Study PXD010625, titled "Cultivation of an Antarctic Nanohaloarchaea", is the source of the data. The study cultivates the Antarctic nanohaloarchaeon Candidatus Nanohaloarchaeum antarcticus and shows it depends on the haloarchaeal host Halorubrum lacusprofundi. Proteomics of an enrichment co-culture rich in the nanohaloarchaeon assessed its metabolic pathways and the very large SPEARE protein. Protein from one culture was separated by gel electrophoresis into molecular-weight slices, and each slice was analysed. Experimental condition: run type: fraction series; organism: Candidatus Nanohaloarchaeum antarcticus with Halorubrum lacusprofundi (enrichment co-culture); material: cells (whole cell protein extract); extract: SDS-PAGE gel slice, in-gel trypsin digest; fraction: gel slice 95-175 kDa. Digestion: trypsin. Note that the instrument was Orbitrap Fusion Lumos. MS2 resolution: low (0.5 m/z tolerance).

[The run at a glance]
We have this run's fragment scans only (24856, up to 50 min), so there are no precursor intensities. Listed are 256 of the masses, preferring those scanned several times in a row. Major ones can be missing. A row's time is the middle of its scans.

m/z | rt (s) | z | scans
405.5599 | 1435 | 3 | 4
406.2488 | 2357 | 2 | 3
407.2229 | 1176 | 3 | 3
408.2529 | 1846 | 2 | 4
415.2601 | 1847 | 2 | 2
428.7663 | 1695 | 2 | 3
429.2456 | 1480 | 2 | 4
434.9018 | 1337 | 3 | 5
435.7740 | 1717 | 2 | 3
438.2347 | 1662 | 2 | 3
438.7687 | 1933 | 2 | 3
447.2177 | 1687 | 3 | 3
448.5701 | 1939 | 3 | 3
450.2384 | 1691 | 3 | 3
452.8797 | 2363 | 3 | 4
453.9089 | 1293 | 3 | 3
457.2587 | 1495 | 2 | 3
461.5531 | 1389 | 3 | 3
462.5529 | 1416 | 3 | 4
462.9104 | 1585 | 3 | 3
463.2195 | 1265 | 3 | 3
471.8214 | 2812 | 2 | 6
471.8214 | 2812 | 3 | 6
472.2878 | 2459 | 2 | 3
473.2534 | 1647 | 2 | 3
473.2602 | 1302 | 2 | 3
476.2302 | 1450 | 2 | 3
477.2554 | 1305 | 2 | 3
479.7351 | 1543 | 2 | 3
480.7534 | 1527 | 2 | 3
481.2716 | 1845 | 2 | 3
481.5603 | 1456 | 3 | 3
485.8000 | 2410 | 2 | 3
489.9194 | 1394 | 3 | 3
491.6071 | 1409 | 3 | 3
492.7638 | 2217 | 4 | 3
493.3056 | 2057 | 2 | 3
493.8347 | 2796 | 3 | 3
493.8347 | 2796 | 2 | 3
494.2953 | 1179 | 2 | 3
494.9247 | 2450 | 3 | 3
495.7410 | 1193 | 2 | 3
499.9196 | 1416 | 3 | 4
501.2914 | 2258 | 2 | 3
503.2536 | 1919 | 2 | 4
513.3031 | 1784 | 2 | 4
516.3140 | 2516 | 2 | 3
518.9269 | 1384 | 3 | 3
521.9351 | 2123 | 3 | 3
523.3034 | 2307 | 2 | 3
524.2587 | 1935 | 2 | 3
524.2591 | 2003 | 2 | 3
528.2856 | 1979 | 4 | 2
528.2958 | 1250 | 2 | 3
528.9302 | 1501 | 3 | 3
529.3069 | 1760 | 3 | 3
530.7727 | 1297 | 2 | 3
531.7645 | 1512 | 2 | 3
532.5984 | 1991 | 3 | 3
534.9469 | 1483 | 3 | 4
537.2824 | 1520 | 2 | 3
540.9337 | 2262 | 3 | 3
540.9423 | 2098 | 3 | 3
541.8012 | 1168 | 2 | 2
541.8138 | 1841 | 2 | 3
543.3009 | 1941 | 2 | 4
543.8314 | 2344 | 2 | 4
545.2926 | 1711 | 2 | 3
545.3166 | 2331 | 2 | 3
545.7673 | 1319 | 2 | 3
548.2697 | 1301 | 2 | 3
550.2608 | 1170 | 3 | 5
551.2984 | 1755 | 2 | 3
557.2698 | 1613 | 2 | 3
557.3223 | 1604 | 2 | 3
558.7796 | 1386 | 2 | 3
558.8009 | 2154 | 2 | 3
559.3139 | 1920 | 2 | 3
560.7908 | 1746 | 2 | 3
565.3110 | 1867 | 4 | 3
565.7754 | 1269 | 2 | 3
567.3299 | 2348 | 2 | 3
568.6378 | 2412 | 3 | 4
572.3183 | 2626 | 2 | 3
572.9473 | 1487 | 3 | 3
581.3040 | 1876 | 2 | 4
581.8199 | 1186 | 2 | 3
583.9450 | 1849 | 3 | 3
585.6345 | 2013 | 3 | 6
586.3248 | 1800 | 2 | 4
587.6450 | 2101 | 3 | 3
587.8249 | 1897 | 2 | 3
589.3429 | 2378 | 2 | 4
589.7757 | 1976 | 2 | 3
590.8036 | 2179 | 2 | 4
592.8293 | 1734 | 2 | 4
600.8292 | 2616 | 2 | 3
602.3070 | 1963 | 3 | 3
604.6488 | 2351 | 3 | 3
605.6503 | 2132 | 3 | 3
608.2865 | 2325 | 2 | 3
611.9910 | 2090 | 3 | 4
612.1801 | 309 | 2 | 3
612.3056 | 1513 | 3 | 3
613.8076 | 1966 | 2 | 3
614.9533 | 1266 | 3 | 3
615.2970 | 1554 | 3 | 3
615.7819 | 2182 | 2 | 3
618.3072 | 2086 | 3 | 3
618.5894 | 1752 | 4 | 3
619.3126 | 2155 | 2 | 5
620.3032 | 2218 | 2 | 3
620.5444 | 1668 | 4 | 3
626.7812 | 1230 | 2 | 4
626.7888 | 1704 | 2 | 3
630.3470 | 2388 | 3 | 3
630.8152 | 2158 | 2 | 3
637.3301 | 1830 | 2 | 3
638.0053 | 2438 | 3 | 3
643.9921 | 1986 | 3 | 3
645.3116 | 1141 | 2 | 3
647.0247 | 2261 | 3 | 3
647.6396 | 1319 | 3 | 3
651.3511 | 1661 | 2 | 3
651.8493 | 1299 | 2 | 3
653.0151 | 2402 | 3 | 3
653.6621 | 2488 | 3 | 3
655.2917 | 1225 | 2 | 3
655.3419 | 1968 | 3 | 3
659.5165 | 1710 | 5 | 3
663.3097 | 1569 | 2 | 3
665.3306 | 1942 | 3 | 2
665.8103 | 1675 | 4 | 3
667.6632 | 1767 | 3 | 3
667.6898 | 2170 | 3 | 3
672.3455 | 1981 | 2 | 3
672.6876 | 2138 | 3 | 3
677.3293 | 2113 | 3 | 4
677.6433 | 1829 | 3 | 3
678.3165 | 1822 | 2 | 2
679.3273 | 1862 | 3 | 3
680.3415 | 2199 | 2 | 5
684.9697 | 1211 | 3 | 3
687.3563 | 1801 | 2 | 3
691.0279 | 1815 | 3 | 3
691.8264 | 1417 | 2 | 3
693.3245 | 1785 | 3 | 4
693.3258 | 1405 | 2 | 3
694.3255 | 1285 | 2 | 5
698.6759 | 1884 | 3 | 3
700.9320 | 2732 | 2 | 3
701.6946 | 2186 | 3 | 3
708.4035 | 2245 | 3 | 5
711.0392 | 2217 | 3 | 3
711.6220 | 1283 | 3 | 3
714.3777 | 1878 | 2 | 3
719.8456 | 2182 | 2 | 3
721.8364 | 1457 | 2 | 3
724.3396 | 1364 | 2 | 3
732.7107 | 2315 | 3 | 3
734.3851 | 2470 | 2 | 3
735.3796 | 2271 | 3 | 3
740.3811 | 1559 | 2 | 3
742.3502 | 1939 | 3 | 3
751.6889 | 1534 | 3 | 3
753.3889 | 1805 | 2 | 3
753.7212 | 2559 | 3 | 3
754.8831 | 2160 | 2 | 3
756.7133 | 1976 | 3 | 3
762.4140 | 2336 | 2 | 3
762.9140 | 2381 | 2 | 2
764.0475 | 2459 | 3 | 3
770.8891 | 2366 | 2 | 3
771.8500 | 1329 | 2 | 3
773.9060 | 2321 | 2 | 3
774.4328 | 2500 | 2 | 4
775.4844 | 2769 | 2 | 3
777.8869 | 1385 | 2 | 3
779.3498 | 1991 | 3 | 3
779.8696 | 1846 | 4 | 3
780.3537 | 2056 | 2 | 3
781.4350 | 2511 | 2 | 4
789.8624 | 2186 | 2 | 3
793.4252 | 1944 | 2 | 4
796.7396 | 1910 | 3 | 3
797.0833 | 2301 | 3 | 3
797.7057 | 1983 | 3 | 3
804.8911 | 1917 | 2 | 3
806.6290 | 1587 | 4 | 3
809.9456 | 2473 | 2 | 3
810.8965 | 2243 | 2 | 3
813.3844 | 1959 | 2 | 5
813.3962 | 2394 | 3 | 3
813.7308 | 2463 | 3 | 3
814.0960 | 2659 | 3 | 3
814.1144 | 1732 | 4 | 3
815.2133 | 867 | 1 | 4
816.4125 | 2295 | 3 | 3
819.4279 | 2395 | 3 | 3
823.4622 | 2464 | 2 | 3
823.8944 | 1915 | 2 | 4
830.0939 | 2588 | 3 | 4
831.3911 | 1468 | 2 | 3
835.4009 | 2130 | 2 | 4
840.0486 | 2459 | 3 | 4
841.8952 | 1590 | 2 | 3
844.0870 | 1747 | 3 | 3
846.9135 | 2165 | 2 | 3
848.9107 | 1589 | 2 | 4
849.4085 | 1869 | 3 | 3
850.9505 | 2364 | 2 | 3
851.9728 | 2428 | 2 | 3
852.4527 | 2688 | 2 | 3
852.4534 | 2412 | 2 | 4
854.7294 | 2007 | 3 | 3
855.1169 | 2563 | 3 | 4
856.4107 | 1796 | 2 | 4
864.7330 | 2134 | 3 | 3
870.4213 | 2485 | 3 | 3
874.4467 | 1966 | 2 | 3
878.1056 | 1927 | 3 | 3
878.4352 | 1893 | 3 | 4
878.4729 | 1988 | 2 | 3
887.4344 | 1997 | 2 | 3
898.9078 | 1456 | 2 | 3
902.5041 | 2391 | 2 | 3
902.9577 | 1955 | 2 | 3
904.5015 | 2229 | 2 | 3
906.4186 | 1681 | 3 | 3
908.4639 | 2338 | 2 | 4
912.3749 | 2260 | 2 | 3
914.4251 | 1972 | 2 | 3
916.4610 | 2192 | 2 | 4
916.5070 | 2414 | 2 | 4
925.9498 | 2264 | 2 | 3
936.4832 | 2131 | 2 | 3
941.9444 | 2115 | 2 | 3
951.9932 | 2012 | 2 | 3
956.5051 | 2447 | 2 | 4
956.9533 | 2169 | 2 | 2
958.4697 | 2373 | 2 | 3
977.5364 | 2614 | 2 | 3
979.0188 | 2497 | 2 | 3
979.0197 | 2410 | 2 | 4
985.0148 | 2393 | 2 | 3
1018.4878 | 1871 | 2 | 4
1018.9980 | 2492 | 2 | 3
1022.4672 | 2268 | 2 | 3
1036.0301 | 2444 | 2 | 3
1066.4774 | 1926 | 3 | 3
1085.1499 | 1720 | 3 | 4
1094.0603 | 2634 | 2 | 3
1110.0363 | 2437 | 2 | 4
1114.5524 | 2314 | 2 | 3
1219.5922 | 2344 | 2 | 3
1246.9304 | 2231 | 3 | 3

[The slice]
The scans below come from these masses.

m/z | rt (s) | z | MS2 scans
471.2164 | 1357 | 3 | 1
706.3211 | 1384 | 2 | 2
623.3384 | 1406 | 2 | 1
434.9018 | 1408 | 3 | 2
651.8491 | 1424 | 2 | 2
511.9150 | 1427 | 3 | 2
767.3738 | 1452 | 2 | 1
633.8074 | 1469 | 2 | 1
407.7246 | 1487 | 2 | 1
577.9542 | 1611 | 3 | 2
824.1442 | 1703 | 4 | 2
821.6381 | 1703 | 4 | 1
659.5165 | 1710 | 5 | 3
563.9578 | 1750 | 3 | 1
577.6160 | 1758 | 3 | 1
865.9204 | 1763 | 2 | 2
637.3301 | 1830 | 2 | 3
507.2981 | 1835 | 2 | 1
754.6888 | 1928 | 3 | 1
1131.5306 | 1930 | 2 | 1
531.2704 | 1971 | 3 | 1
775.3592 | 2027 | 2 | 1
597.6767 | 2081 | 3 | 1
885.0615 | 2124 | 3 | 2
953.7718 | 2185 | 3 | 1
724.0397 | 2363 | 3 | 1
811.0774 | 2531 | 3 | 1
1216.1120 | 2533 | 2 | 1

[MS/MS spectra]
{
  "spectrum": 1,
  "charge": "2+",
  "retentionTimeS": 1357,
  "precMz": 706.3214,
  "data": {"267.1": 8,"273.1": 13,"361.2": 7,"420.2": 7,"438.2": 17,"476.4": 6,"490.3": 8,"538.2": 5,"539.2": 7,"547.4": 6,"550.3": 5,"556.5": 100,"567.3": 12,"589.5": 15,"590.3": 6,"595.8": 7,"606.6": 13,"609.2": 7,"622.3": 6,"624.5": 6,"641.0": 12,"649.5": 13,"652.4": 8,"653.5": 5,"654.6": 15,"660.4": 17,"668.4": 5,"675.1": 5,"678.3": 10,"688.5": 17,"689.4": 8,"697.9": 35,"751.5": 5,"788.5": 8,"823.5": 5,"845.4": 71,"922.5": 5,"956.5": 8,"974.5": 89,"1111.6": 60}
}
Hits:
1. NWHEGQAVEGER (confident)
Peak identities: y10++ (556.5) | y9 (974.5) | y8 (845.4) | y10 (1111.6) | b3 (438.2) | y6 (660.4) | y5 (589.5) | a2 (273.1) | y11++ (649.5) | b4 (567.3) | y9-H2O (956.5) | y7 (788.5) | y4 (490.3) | b3-H2O (420.2) | y3 (361.2) | a4 (539.2) | y5 isotope (590.3) | y10-H2O++ (547.4) | b8 (922.5) | b7 (823.5) | b4-NH3 (550.3)

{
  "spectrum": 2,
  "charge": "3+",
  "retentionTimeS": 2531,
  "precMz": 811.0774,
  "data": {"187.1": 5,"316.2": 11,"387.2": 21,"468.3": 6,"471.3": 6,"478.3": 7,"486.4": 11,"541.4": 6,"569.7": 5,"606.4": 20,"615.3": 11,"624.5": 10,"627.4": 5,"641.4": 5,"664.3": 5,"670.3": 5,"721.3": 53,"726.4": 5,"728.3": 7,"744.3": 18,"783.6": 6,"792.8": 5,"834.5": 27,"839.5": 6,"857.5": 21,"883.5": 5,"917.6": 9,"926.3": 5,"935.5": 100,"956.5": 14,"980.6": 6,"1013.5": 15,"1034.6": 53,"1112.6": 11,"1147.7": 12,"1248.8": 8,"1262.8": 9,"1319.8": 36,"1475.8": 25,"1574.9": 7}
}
Hits:
1. DAEAVEELVGVGDLVTLDQTTTR (confident)
Peak identities: y8 (935.5) | y6 (721.3) | y9 (1034.6) | y12 (1319.8) | y7 (834.5) | y14 (1475.8) | b8 (857.5) | b4 (387.2) | y5 (606.4) | b7 (744.3) | b10 (1013.5) | b9 (956.5) | y10 (1147.7) | b3 (316.2) | b11 (1112.6) | b5 (486.4) | b6 (615.3) | y11 (1262.8) | y8-H2O (917.6) | y15 (1574.9) | y4 (478.3) | b8-H2O (839.5) | b2 (187.1) | b7-H2O (726.4)

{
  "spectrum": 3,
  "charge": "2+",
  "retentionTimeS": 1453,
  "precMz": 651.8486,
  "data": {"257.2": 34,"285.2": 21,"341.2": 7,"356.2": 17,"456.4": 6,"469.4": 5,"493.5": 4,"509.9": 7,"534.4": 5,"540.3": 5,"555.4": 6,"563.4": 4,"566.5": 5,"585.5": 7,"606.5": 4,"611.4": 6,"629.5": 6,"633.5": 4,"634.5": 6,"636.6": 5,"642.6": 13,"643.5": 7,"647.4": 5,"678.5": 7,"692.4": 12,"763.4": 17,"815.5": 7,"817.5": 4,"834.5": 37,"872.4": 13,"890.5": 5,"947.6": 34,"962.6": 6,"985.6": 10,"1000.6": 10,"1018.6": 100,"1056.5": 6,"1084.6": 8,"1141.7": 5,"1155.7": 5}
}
Hits:
1. (+57.02)-NIAIAAHVDHGK (fairly confident)
Peak identities: y10 (1018.6) | y8 (834.5) | y9 (947.6) | a2 (257.2) | b2 (285.2) | y7 (763.4) | b3 (356.2) | prec-H2O++ (642.6) | y6 (692.4) | y10-H2O (1000.6) | y10++ (509.9) | y3 (341.2) | y4 (456.4) | b9 (962.6) | b6 (611.4) | y5 (555.4) | y11++ (566.5) | b4 (469.4) | b5 (540.3) | y8-NH3 (817.5)

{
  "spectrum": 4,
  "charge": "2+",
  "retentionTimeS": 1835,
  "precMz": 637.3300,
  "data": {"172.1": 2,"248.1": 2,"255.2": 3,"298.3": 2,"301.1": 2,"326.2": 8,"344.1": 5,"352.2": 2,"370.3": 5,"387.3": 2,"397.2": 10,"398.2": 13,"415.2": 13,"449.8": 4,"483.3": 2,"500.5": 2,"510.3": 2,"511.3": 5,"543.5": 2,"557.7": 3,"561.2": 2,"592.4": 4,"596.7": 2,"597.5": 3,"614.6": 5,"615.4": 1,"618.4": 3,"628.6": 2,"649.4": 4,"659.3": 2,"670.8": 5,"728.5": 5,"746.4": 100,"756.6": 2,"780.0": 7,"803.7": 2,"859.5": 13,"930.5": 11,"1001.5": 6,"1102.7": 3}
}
Hits:
1. (+57.02)-GGTAAIPGPFGSGK (tentative)
Peak identities: y8 (746.4) | y9 (859.5) | b5-NH3 (398.2) | b5 (415.2) | y10 (930.5) | b5-H2O (397.2) | b4-H2O (326.2) | y11 (1001.5) | b4 (344.1) | y8-H2O (728.5) | y6 (592.4) | y7 (649.4) | b3-H2O (255.2) | y12 (1102.7) | b6-H2O (510.3)

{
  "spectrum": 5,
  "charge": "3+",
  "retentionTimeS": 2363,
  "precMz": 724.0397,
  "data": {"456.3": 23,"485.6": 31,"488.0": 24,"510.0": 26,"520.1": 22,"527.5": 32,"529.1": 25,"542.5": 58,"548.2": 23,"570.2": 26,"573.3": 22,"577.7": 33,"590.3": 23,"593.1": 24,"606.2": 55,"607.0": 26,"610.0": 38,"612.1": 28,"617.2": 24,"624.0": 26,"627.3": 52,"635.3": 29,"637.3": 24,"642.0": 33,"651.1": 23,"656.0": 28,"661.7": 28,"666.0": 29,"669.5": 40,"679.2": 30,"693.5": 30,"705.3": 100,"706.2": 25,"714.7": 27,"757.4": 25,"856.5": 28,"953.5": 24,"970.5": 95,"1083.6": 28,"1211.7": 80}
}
Hits:
1. GDEVKDIVNLAGVAVVDAQQE via the M+1 peak (fairly confident)
Peak identities: b9 (970.5) | b12 (1211.7) | b10++ (542.5) | b12++ (606.2) | b11++ (577.7) | b9++ (485.6) | b13++ (656.0) | b8 (856.5) | b10 (1083.6) | b5 (529.1) | b7 (757.4) | b9-NH3 (953.5) | y5 (590.3) | y5-NH3 (573.3)

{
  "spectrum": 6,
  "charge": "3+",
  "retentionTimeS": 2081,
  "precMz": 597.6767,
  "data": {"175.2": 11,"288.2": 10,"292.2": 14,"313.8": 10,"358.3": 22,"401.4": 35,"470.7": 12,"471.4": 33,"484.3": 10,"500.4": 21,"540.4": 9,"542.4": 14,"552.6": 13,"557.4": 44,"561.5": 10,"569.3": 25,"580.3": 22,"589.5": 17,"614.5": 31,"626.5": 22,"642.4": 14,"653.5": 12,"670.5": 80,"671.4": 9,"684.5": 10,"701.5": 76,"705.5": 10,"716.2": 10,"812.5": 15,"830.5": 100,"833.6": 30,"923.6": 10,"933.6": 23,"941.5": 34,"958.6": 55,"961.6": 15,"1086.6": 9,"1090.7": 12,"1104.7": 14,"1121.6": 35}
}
Hits:
1. KAPFLIYQESNVIIR (confident)
Peak identities: y7 (830.5) | b6 (670.5) | y6 (701.5) | y8 (958.6) | b5 (557.4) | y3 (401.4) | y9 (1121.6) | y5 (614.5) | b7 (833.6) | y4 (500.4) | b10++ (589.5) | y7-H2O (812.5) | b8 (961.6) | a6 (642.4) | y9-H2O++ (552.6) | b6-NH3 (653.5) | b9 (1090.7) | y1 (175.2) | y2 (288.2) | y6-NH3 (684.5) | y9++ (561.5) | b5-NH3 (540.4) | b6 isotope (671.4)

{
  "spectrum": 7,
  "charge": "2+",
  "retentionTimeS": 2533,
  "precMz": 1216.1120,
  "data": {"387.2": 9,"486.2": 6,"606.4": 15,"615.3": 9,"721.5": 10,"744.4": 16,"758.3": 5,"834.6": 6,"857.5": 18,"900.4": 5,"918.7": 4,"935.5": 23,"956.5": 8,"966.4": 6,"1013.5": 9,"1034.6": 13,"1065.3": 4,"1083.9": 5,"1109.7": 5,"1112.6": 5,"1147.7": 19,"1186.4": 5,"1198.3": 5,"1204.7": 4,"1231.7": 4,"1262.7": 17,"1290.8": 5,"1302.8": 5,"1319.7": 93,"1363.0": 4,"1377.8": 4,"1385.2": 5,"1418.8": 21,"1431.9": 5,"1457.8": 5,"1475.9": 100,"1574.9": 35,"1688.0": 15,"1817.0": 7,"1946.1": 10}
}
The same neutral mass as scan 2, at another charge and at about the same time. Recurring here: scan 2's y7, y8, y9, y10, y11, y12, y14 and y15.
Hits:
1. DAEAVEELVGVGDLVTLDQTTTR (confident)
Peak identities: y14 (1475.9) | y12 (1319.7) | y15 (1574.9) | y8 (935.5) | y13 (1418.8) | y10 (1147.7) | b8 (857.5) | y11 (1262.7) | b7 (744.4) | y5 (606.4) | y16 (1688.0) | y9 (1034.6) | y6 (721.5) | y18 (1946.1) | b4 (387.2) | b10 (1013.5) | b6 (615.3) | b9 (956.5) | y17 (1817.0) | y7 (834.6) | b5 (486.2) | y14-H2O (1457.8) | y12-NH3 (1302.8) | b11 (1112.6)

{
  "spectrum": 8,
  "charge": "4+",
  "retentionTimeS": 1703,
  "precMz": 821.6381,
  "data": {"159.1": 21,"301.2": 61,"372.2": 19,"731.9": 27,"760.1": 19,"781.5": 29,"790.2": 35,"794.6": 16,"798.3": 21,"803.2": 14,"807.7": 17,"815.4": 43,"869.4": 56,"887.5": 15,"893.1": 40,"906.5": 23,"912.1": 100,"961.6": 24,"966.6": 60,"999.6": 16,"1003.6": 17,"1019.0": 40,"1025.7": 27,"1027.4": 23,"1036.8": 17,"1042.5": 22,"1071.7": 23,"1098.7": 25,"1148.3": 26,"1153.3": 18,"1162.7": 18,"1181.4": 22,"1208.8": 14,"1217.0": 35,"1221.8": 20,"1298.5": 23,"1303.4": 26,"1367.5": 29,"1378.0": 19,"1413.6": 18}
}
Hits:
1. SAAGTYGAYFSRPGNGIC(+47.98)HQVHKENFAAPGK (leaning)
Peak identities: y3 (301.2) | y26+++ (966.6) | y23+++ (869.4) | y28+++ (1019.0) | b23-H2O++ (1217.0) | y25++ (1367.5) | y13++ (731.9) | y23++ (1303.4) | y21++ (1148.3) | y10 (1098.7) | y9 (961.6) | b2 (159.1) | y22++ (1221.8) | y4 (372.2) | b22-H2O++ (1153.3) | y14++ (807.7)

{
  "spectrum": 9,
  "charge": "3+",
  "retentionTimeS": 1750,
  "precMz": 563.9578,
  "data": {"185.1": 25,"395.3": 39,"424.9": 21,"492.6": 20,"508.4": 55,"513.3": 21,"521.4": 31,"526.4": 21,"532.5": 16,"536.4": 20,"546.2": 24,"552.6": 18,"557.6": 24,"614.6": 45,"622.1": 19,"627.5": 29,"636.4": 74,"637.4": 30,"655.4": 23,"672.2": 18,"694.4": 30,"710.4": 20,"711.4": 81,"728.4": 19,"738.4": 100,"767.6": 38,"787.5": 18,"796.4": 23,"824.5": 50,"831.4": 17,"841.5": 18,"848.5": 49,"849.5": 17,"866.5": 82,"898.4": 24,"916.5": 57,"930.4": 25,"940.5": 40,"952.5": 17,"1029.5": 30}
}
Hits:
1. KYYAQGIQTELGYR (confident)
Peak identities: y6 (738.4) | y7 (866.5) | b6 (711.4) | y4 (508.4) | b7 (824.5) | y3 (395.3) | y5 (637.4) | b4 (526.4) | y7-H2O++ (424.9) | b8 (952.5)

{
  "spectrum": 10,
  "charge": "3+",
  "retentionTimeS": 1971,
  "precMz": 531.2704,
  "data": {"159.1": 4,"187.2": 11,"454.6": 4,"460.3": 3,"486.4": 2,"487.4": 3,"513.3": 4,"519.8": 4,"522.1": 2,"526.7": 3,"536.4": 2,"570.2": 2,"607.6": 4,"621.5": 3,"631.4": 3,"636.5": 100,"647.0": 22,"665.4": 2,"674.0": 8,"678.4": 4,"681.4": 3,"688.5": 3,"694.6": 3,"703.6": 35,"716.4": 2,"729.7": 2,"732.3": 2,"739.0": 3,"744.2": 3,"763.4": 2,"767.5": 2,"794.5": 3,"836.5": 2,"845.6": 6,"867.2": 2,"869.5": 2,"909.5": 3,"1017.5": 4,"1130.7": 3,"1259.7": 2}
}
Hits:
1. DALNRIDEEFIEK (confident)
Peak identities: y11++ (703.6) | y10++ (647.0) | b2 (187.2) | a2 (159.1) | y12++ (739.0) | y6 (794.5) | b5 (570.2) | y4 (536.4)

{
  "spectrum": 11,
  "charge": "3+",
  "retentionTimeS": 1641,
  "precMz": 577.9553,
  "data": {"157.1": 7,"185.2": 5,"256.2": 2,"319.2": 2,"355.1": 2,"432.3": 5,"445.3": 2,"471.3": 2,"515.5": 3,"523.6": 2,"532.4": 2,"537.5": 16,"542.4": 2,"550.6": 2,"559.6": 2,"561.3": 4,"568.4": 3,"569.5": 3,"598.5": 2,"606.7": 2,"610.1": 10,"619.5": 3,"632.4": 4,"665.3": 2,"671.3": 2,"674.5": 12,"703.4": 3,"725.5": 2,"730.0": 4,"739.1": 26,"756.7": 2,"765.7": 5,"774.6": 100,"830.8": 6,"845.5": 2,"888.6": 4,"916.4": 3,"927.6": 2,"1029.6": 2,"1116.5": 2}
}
Hits:
1. ALAEETREEAAEISGR (confident)
Peak identities: y14++ (774.6) | y13++ (739.1) | y12++ (674.5) | y11++ (610.1) | y15++ (830.8) | b2 (185.2) | y4 (432.3) | y5 (561.3) | y13-H2O++ (730.0) | y6 (632.4) | y7 (703.4) | b9++ (515.5) | y3 (319.2) | b3 (256.2)

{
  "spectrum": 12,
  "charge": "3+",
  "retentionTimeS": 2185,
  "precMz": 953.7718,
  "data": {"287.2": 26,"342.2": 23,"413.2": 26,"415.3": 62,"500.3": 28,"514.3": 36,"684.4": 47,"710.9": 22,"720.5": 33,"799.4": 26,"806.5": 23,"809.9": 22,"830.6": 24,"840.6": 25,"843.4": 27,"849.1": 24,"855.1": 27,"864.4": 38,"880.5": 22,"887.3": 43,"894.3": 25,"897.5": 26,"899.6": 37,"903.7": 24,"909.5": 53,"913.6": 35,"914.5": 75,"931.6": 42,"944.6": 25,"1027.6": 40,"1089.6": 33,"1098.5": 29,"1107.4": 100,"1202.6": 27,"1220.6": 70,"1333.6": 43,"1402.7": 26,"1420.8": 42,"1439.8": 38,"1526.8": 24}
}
Hits:
1. YGPGMGQDDADIISPDEAIDDGLVKGPN (fairly confident)
Peak identities: b11 (1107.4) | y9 (914.5) | b12 (1220.6) | y4 (415.3) | y7 (684.4) | b13 (1333.6) | b14 (1420.8) | y10 (1027.6) | y14 (1439.8) | y5 (514.3) | y14++ (720.5) | y11 (1098.5) | b12-H2O (1202.6) | b14-H2O (1402.7) | y9-NH3 (897.5) | y3 (287.2) | y8 (799.4) | y15 (1526.8) | b8 (806.5) | b14++ (710.9)

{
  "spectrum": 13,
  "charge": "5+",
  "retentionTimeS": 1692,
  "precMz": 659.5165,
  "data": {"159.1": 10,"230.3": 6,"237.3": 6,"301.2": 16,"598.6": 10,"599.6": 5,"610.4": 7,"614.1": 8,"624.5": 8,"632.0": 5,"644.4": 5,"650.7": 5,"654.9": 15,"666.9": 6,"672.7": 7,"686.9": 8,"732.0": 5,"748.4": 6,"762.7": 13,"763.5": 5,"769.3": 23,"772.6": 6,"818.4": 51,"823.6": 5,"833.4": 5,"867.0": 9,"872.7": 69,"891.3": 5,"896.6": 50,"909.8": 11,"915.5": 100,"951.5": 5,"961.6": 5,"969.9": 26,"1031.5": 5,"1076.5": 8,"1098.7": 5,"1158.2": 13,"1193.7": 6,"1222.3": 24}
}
Hits:
1. SAAGTYGAYFSRPGN(+0.98)GIC(+57.02)HQVHKENFAAPGK (fairly confident)
Peak identities: y25+++ (915.5) | y23+++ (872.7) | y22+++ (818.4) | y26+++ (969.9) | b23-H2O++ (1222.3) | y21+++ (769.3) | y3 (301.2) | b22-H2O++ (1158.2) | b2 (159.1) | y16+++ (598.6) | b11 (1076.5) | b3 (230.3) | y19++ (1031.5) | y9 (961.6) | y13++ (732.0) | y8 (833.4)

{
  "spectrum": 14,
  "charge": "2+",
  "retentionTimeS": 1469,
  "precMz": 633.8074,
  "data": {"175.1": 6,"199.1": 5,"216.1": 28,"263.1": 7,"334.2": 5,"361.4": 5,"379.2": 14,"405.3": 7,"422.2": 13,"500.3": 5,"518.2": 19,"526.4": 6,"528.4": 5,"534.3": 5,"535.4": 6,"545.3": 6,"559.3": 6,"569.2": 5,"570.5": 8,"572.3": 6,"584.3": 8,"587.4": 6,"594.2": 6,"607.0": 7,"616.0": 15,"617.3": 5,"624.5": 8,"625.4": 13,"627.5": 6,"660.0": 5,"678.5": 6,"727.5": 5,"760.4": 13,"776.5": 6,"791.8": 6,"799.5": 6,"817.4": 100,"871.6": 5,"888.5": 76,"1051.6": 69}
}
Hits:
1. TNYAGEINTQR (leaning)
2. TNYAGELNTQR (doubtful)
Peak identities (top candidate): y7 (817.4) | y8 (888.5) | y9 (1051.6) | b2 (216.1) | y4 (518.2) | b3 (379.2) | a4 (422.2) | y6 (760.4) | y9++ (526.4) | y1 (175.1) | y7-H2O (799.5) | b2-NH3 (199.1) | y4-H2O (500.3)

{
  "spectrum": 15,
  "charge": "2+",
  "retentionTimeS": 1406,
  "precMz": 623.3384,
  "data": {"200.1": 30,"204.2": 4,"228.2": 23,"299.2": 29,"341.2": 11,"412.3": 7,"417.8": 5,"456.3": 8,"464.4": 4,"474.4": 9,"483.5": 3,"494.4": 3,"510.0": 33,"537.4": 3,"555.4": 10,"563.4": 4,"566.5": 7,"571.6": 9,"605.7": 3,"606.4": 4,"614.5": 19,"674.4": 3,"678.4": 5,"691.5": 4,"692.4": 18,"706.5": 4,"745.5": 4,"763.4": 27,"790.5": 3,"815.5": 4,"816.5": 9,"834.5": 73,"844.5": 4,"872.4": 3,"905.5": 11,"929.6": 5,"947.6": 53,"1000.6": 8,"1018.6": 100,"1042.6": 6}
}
Compared with scan 3, this peptide measures about 57.02 Da lighter. The peaks in common include scan 3's y5, y6, y7, y8, y9, y10, y10++ and y11++. Shifted by that mass: scan 3's b2 to 228.2, b3 to 299.2, b4 to 412.3, b5 to 483.5, b9 to 905.5.
Hits:
1. NIAIAAHVDHGK (confident)
Peak identities: y10 (1018.6) | y8 (834.5) | y9 (947.6) | y10++ (510.0) | a2 (200.1) | b3 (299.2) | y7 (763.4) | b2 (228.2) | prec-H2O++ (614.5) | y6 (692.4) | b9 (905.5) | y3 (341.2) | y5 (555.4) | y9++ (474.4) | y8-H2O (816.5) | y10-H2O (1000.6) | y4 (456.3) | y11++ (566.5) | b4 (412.3) | b10 (1042.6) | y9-H2O (929.6) | y8++ (417.8) | y2 (204.2) | y7-H2O (745.5) | b7 (691.5) | b5 (483.5) | b8 (790.5)

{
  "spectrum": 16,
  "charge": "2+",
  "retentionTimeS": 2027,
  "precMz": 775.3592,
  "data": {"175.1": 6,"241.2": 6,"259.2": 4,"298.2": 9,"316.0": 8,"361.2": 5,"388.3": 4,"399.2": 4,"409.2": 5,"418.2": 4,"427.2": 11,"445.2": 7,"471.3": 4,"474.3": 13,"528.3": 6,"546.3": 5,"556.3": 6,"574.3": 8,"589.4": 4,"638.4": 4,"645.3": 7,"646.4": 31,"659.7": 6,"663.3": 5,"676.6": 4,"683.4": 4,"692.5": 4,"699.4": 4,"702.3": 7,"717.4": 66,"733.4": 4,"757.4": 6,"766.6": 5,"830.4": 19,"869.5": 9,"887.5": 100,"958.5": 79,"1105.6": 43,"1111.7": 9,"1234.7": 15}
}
Hits:
1. EGEEFAGIAGDIADR (confident)
Peak identities: y9 (887.5) | y10 (958.5) | y7 (717.4) | y11 (1105.6) | y6 (646.4) | y8 (830.4) | y12 (1234.7) | y4 (474.3) | b4-H2O (427.2) | y9-H2O (869.5) | b3-H2O (298.2) | b5-H2O (574.3) | b3 (316.0) | b6-H2O (645.3) | b4 (445.2) | b7-H2O (702.3) | y1 (175.1) | prec-H2O++ (766.6) | y3 (361.2) | b6 (663.3) | y7-H2O (699.4) | y5 (589.4)

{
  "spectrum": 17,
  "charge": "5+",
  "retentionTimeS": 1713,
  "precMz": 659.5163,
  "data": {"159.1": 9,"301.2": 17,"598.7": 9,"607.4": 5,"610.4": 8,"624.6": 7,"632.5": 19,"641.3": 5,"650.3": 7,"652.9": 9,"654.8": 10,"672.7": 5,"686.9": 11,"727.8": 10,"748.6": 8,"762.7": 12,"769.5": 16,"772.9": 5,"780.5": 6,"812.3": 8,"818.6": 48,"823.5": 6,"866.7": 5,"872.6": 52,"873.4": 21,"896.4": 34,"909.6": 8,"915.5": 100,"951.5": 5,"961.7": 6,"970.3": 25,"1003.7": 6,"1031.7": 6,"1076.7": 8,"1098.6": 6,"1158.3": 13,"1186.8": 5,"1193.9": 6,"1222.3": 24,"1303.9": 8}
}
Same precursor as scan 13 and at about the same time. Shared peaks include scan 13's b11, y3, y9, y16+++, y19++, y21+++, y23+++ and y25+++.
Hits:
1. SAAGTYGAYFSRPGN(+0.98)GIC(+57.02)HQVHKENFAAPGK (leaning)
2. SAAGTYGAYFSRPGNGIC(+57.02)HQ(+0.98)VHKENFAAPGK (doubtful)
Peak identities (top candidate): y25+++ (915.5) | y23+++ (872.6) | y24+++ (896.4) | b23-H2O++ (1222.3) | y3 (301.2) | y21+++ (769.5) | b22-H2O++ (1158.3) | b2 (159.1) | y16+++ (598.7) | b11 (1076.7) | y19++ (1031.7) | y9 (961.7)

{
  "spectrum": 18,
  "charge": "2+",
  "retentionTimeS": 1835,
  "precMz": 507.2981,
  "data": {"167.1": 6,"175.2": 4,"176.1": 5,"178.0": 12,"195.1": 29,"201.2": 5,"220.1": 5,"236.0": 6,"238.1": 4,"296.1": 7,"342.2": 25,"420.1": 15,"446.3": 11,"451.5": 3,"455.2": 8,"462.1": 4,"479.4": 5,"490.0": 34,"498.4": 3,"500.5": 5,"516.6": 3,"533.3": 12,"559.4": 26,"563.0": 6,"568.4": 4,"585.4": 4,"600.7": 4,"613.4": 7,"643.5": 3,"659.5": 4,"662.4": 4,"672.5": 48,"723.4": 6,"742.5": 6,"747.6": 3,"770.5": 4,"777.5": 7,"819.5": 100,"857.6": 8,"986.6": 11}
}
Hits:
1. GHFLLSAIR (confident)
Peak identities: y7 (819.5) | y6 (672.5) | b2 (195.1) | y5 (559.4) | b3 (342.2) | b8++ (420.1) | y4 (446.3) | b4 (455.2) | a2 (167.1) | y1 (175.2) | b5 (568.4) | prec-H2O++ (498.4)

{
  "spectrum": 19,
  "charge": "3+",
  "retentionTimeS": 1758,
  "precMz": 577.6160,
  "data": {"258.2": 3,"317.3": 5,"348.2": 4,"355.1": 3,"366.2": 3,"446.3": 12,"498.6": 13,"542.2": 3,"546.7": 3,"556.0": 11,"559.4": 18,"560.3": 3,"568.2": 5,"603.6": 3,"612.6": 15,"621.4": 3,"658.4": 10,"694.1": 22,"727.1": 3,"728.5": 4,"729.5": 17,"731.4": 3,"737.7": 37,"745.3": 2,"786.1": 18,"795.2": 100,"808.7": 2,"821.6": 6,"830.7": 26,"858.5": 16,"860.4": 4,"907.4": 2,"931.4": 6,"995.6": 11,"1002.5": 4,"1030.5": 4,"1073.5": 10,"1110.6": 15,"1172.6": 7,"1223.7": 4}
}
Hits: no confident match

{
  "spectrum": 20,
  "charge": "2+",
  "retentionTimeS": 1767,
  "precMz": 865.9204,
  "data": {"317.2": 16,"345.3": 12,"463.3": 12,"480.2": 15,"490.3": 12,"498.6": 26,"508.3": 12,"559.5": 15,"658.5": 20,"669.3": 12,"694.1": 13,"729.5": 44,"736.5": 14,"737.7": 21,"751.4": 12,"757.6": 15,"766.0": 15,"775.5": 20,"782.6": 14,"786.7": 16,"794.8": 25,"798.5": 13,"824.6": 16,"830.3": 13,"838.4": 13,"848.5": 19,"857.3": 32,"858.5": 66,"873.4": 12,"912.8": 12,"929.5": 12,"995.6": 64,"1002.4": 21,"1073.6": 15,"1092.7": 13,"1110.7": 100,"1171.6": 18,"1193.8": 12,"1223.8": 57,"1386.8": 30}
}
Hits: no peptide assigned

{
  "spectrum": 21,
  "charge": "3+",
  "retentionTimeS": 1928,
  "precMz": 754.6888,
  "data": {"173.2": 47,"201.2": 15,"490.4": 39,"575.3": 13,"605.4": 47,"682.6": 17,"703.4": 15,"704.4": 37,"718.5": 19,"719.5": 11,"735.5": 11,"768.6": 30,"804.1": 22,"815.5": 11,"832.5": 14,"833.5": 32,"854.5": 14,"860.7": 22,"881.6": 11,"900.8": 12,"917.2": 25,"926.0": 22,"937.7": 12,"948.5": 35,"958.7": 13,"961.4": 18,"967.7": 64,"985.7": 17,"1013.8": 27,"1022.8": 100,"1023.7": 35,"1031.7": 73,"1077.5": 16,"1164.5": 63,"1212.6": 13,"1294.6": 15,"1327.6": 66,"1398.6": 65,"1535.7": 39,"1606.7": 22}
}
Hits:
1. TVQTLLAHAYSEDEVDGEER (confident)
Peak identities: y18++ (1031.7) | y11 (1327.6) | y12 (1398.6) | y17++ (967.7) | y10 (1164.5) | a2 (173.2) | y5 (605.4) | y4 (490.4) | y13 (1535.7) | y6 (704.4) | y8 (948.5) | y7 (833.5) | y13++ (768.6) | y16++ (917.2) | y14 (1606.7) | y15++ (860.7) | y14++ (804.1) | y9 (1077.5) | b2 (201.2) | y17-H2O++ (958.7) | y7-H2O (815.5)

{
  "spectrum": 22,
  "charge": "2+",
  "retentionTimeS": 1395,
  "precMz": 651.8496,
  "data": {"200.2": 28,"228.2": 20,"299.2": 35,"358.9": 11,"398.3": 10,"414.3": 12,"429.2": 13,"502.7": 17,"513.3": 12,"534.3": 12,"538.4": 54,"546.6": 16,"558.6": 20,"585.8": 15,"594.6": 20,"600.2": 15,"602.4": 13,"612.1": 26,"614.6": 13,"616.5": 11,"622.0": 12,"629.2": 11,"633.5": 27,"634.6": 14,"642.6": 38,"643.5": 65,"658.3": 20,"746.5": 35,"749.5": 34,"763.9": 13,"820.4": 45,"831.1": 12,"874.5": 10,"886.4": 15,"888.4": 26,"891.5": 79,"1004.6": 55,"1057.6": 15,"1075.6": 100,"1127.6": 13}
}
Against scan 15, the neutral mass is about 57.02 Da heavier. The peaks in common include scan 15's b2 and b3. Moved by the same mass: scan 15's y3 to 398.3, y4 to 513.3, y6 to 749.5, y7 to 820.4, y8 to 891.5.
Hits:
1. NIAIAAHVDH(+57.02)GK (leaning)
Peak identities: y10 (1075.6) | y8 (891.5) | y9 (1004.6) | y10++ (538.4) | y7 (820.4) | prec-H2O++ (642.6) | b3 (299.2) | y6 (749.5) | a2 (200.2) | b9-NH3 (888.4) | b2 (228.2) | y9++ (502.7) | y10-H2O (1057.6) | y4 (513.3) | y8-NH3 (874.5) | y3 (398.3)

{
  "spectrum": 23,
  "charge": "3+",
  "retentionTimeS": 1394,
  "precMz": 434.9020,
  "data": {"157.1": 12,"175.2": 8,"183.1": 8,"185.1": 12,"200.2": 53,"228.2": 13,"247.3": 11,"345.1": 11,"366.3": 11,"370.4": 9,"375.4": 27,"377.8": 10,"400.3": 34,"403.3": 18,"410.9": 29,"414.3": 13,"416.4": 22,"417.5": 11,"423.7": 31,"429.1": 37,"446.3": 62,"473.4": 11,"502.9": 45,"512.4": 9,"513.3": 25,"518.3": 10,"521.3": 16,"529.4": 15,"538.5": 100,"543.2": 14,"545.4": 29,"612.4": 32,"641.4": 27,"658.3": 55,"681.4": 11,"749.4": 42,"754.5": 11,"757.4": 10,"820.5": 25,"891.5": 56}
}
Hits:
1. NIAIAAHVDH(+57.02)GK (tentative)
2. NIAIAAHVD(+57.02)HGK (doubtful)
Peak identities (top candidate): y10++ (538.5) | y8++ (446.3) | y8 (891.5) | a2 (200.2) | y9++ (502.9) | y6 (749.4) | prec-H2O+++ (429.1) | y5 (612.4) | y7++ (410.9) | y6++ (375.4) | y7 (820.5) | y4 (513.3) | y10-H2O++ (529.4) | b2 (228.2) | y6-H2O++ (366.3)

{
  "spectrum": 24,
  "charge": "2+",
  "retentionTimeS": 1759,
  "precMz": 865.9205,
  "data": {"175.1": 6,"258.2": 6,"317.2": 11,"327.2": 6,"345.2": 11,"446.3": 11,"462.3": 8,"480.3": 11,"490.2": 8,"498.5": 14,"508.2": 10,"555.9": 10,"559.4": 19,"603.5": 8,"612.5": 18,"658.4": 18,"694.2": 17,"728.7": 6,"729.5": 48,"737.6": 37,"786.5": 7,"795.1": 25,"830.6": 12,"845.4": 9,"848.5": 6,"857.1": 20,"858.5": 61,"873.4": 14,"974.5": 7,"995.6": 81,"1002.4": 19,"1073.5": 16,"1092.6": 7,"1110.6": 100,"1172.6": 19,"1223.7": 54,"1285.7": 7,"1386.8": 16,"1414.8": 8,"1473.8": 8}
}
Hits: unassigned

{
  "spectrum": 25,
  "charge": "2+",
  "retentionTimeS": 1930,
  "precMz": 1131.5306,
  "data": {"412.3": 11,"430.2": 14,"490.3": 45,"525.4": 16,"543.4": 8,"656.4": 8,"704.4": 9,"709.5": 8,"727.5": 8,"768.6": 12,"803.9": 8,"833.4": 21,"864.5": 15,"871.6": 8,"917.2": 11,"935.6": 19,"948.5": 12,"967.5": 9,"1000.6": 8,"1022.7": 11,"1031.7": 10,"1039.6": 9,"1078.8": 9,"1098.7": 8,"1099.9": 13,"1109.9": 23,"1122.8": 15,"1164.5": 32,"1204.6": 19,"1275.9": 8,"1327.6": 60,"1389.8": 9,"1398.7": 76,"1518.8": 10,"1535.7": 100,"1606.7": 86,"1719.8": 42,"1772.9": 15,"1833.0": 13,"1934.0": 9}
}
The same neutral mass as scan 21, in a different charge state and at about the same time. Shared peaks include that scan's y12, y13, y13++, y14, y14++, y16++, y17++ and y18++.
Hits:
1. TVQTLLAHAYSEDEVDGEER (confident)
Peak identities: y13 (1535.7) | y14 (1606.7) | y12 (1398.7) | y11 (1327.6) | y4 (490.3) | y15 (1719.8) | y10 (1164.5) | y7 (833.4) | b9 (935.6) | b5-H2O (525.4) | prec-H2O++ (1122.8) | b16 (1772.9) | b8 (864.5) | b4 (430.2) | y16 (1833.0) | y13++ (768.6) | y8 (948.5) | y18-H2O++ (1022.7) | y16++ (917.2) | b4-H2O (412.3) | y18++ (1031.7) | y17++ (967.5) | y6 (704.4) | y17 (1934.0) | b10 (1098.7) | b6 (656.4) | b5 (543.4) | b7 (727.5) | y14++ (803.9) | b7-H2O (709.5)

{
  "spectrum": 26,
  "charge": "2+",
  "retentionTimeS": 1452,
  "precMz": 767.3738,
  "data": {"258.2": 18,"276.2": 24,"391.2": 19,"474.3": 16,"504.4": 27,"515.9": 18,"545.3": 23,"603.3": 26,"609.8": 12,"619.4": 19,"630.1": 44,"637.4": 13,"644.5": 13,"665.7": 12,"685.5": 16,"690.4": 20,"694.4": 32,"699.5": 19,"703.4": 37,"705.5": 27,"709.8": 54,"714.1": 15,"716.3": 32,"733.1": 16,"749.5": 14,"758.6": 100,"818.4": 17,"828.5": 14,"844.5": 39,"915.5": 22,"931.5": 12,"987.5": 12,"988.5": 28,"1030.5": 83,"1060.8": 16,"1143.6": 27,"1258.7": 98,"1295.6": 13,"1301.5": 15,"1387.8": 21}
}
Hits:
1. DRSDEIKADIDEK (confident)
Peak identities: prec-H2O++ (758.6) | b11 (1258.7) | b9 (1030.5) | y12++ (709.8) | b11++ (630.1) | b7 (844.5) | b6 (716.3) | b12++ (694.4) | b10 (1143.6) | y4 (504.4) | b5 (603.3) | y2 (276.2) | b8 (915.5) | b12 (1387.8) | y6 (690.4) | y3 (391.2) | y5 (619.4) | b9++ (515.9) | y2-H2O (258.2) | y7 (818.4) | b4 (474.3) | y9 (1060.8) | y8 (931.5)

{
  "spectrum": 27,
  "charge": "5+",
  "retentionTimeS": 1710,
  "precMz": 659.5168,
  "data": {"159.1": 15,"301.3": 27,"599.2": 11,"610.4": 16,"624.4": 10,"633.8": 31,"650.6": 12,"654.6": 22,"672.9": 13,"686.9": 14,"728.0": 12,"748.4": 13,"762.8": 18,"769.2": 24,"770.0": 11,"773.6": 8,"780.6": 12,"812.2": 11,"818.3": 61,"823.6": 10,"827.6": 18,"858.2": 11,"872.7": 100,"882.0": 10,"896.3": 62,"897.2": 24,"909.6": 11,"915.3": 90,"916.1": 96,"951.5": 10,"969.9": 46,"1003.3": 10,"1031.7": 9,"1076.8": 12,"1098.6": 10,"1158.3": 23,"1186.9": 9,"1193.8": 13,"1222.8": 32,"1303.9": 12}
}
The same precursor as scan 13 and at about the same time. The peaks in common include scan 13's b11, y3, y19++, y21+++, y22+++, y23+++, y25+++ and y26+++.
Hits:
1. SAAGTYGAYFSRPGN(+0.98)GIC(+57.02)HQVHKENFAAPGK (leaning)
2. SAAGTYGAYFSRPGNGIC(+57.02)HQ(+0.98)VHKENFAAPGK (doubtful)
Peak identities (top candidate): y23+++ (872.7) | b18++ (916.1) | y25+++ (915.3) | y24+++ (896.3) | y22+++ (818.3) | y26+++ (969.9) | y3 (301.3) | y21+++ (769.2) | b22-H2O++ (1158.3) | b17-H2O++ (827.6) | b2 (159.1) | b11 (1076.8) | y14++ or y22-H2O+++ (812.2) | y10 or b21++ (1098.6) | y27+++ (1003.3) | b26+++ (951.5) | y19++ (1031.7)

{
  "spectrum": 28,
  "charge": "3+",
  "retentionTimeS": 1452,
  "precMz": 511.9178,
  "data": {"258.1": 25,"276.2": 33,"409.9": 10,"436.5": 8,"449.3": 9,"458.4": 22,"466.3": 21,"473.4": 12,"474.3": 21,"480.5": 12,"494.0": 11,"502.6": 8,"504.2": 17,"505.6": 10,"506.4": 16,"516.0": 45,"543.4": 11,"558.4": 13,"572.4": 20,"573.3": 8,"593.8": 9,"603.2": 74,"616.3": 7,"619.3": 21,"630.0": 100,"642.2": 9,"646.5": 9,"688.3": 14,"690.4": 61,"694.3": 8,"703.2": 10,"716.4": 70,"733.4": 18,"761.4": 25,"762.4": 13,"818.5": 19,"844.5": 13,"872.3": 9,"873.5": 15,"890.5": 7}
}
The same neutral mass as scan 26, in a different charge state and at about the same time. Shared peaks include scan 26's b9++, b11++, b12++, y2, y4, y5, y6 and y7.
Hits:
1. DRSDEIKADIDEK (confident)
Peak identities: b11++ (630.0) | b5 (603.2) | b6 (716.4) | y6 (690.4) | b9++ (516.0) | y2 (276.2) | b8++ (458.4) | y8++ (466.3) | b4 (474.3) | y5 (619.3) | b10++ (572.4) | y7 (818.5) | y4 (504.2) | b7 (844.5) | y7++ (409.9) | b8-H2O++ (449.3) | b12++ (694.3)

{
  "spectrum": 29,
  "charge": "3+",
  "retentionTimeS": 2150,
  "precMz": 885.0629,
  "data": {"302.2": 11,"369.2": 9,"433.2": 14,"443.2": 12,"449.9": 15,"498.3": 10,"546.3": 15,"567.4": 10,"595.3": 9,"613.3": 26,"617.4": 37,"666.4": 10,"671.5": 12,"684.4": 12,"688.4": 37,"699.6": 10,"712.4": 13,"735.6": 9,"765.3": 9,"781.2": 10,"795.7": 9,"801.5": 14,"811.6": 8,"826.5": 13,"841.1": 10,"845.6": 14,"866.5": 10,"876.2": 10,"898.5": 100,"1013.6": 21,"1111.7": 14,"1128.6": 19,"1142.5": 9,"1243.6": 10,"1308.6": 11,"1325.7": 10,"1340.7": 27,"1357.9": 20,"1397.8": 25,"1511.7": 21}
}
Hits:
1. SVDEPGVDEDVNGPDDDPLAAIEER (confident)
Peak identities: y8 (898.5) | y6 (688.4) | y5 (617.4) | y12 (1340.7) | y13 (1397.8) | y9 (1013.6) | y14 (1511.7) | y10 (1128.6) | y8++ (449.9) | y4 (546.3) | y7 (801.5) | y3 (433.2) | b7 (684.4) | b3 (302.2) | y11 (1243.6) | b7-H2O (666.4) | y13++ (699.6) | b11 (1142.5)

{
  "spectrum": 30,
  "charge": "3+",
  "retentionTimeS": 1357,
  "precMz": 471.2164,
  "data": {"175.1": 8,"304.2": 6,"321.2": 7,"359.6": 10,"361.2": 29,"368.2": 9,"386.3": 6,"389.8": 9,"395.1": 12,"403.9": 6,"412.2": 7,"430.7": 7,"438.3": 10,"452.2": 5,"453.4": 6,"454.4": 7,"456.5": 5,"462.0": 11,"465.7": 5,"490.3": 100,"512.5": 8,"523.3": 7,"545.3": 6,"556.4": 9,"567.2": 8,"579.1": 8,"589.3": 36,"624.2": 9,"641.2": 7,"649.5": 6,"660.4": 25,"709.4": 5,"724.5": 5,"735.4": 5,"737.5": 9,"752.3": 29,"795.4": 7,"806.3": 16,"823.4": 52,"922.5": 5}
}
Same neutral mass as scan 1, at another charge and at about the same time. Recurring here: that scan's b7, b8, y3, y4, y5, y6, y10++ and y11++.
Hits:
1. NWHEGQAVEGER (confident)
Peak identities: y4 (490.3) | b7 (823.4) | y5 (589.3) | b6 (752.3) | y3 (361.2) | y6 (660.4) | b7-NH3 (806.3) | y7++ (395.1) | b8++ (462.0) | b3 (438.3) | b5 (624.2) | y10++ (556.4) | y1 (175.1) | b4 (567.2) | b7++ (412.2) | y11++ (649.5) | y2 (304.2) | b8 (922.5)

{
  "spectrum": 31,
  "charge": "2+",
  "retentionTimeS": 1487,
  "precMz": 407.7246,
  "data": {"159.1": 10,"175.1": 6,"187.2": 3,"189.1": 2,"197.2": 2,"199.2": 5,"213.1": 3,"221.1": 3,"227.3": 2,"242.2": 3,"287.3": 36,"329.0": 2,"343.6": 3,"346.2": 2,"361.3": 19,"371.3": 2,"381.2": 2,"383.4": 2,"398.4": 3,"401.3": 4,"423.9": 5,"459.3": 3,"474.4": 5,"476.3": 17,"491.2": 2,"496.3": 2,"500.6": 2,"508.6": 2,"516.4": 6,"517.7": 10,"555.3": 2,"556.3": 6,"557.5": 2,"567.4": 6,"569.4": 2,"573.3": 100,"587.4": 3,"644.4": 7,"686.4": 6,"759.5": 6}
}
Hits:
1. GALPDSVR (fairly confident)
Peak identities: y5 (573.3) | y5++ (287.3) | y3 (361.3) | y4 (476.3) | y6 (686.4) | y1 (175.1) | y5-NH3 (556.3) | y4-NH3 (459.3) | b3 (242.2) | y5-H2O (555.3) | y5-NH3 isotope (557.5)

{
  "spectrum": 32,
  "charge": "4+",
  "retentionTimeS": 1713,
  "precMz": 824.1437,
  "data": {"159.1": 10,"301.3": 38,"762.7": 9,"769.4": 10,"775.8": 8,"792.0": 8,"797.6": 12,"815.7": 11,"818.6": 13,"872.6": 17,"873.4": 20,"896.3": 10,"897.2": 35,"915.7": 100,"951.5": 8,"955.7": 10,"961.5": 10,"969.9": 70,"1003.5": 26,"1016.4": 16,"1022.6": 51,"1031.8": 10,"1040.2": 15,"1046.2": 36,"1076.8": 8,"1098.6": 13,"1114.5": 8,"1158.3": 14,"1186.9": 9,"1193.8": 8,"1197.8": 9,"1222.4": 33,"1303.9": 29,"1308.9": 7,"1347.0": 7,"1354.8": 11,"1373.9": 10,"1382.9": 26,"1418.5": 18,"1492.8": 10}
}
The same neutral mass as scan 13, at another charge and at about the same time. Shared peaks include scan 13's b2, y3, y9, y19++, y21+++, y23+++ and y26+++.
Hits:
1. SAAGTYGAYFSRPGN(+0.98)GIC(+57.02)HQVHKENFAAPGK (fairly confident)
2. SAAGTYGAYFSRPGNGIC(+57.02)HQ(+0.98)VHKENFAAPGK (doubtful)
Peak identities (top candidate): y26+++ (969.9) | y28+++ or y19-H2O++ (1022.6) | y3 (301.3) | y29+++ (1046.2) | y16++ (897.2) | b23-H2O++ (1222.4) | y27+++ (1003.5) | y23+++ (872.6) | b20-H2O++ or y29-H2O+++ (1040.2) | b22-H2O++ (1158.3) | y10 (1098.6) | y9 (961.5) | y24+++ or b25-H2O+++ (896.3) | y21+++ (769.4) | y19++ (1031.8) | b2 (159.1) | y11 (1197.8) | b26+++ (951.5)

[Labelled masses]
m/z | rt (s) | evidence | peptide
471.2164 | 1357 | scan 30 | NWHEGQAVEGER
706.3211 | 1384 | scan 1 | NWHEGQAVEGER
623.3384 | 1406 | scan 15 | NIAIAAHVDHGK
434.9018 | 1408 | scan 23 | NIAIAAHVDH(+57.02)GK (only a guess)
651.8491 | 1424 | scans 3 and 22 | (+57.02)-NIAIAAHVDHGK
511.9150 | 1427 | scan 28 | DRSDEIKADIDEK
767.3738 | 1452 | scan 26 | DRSDEIKADIDEK
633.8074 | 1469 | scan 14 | TNYAGEINTQR (I or L uncertain)
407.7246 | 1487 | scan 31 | GALPDSVR
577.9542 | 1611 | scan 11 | ALAEETREEAAEISGR
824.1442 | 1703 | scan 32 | SAAGTYGAYFSRPGN(+0.98)GIC(+57.02)HQVHKENFAAPGK (site uncertain)
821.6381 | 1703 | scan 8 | SAAGTYGAYFSRPGNGIC(+47.98)HQVHKENFAAPGK (uncertain)
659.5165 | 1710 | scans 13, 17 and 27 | SAAGTYGAYFSRPGN(+0.98)GIC(+57.02)HQVHKENFAAPGK
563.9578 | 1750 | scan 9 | KYYAQGIQTELGYR
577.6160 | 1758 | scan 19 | unknown
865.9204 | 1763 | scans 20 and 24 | unknown
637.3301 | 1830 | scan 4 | (+57.02)-GGTAAIPGPFGSGK (uncertain)
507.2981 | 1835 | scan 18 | GHFLLSAIR
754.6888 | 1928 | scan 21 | TVQTLLAHAYSEDEVDGEER
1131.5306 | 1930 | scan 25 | TVQTLLAHAYSEDEVDGEER
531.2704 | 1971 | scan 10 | DALNRIDEEFIEK
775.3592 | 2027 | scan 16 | EGEEFAGIAGDIADR
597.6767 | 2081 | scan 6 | KAPFLIYQESNVIIR
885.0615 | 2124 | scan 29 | SVDEPGVDEDVNGPDDDPLAAIEER
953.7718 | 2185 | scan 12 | YGPGMGQDDADIISPDEAIDDGLVKGPN
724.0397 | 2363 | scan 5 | GDEVKDIVNLAGVAVVDAQQE via the M+1 peak
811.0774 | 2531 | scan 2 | DAEAVEELVGVGDLVTLDQTTTR
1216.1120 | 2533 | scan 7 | DAEAVEELVGVGDLVTLDQTTTR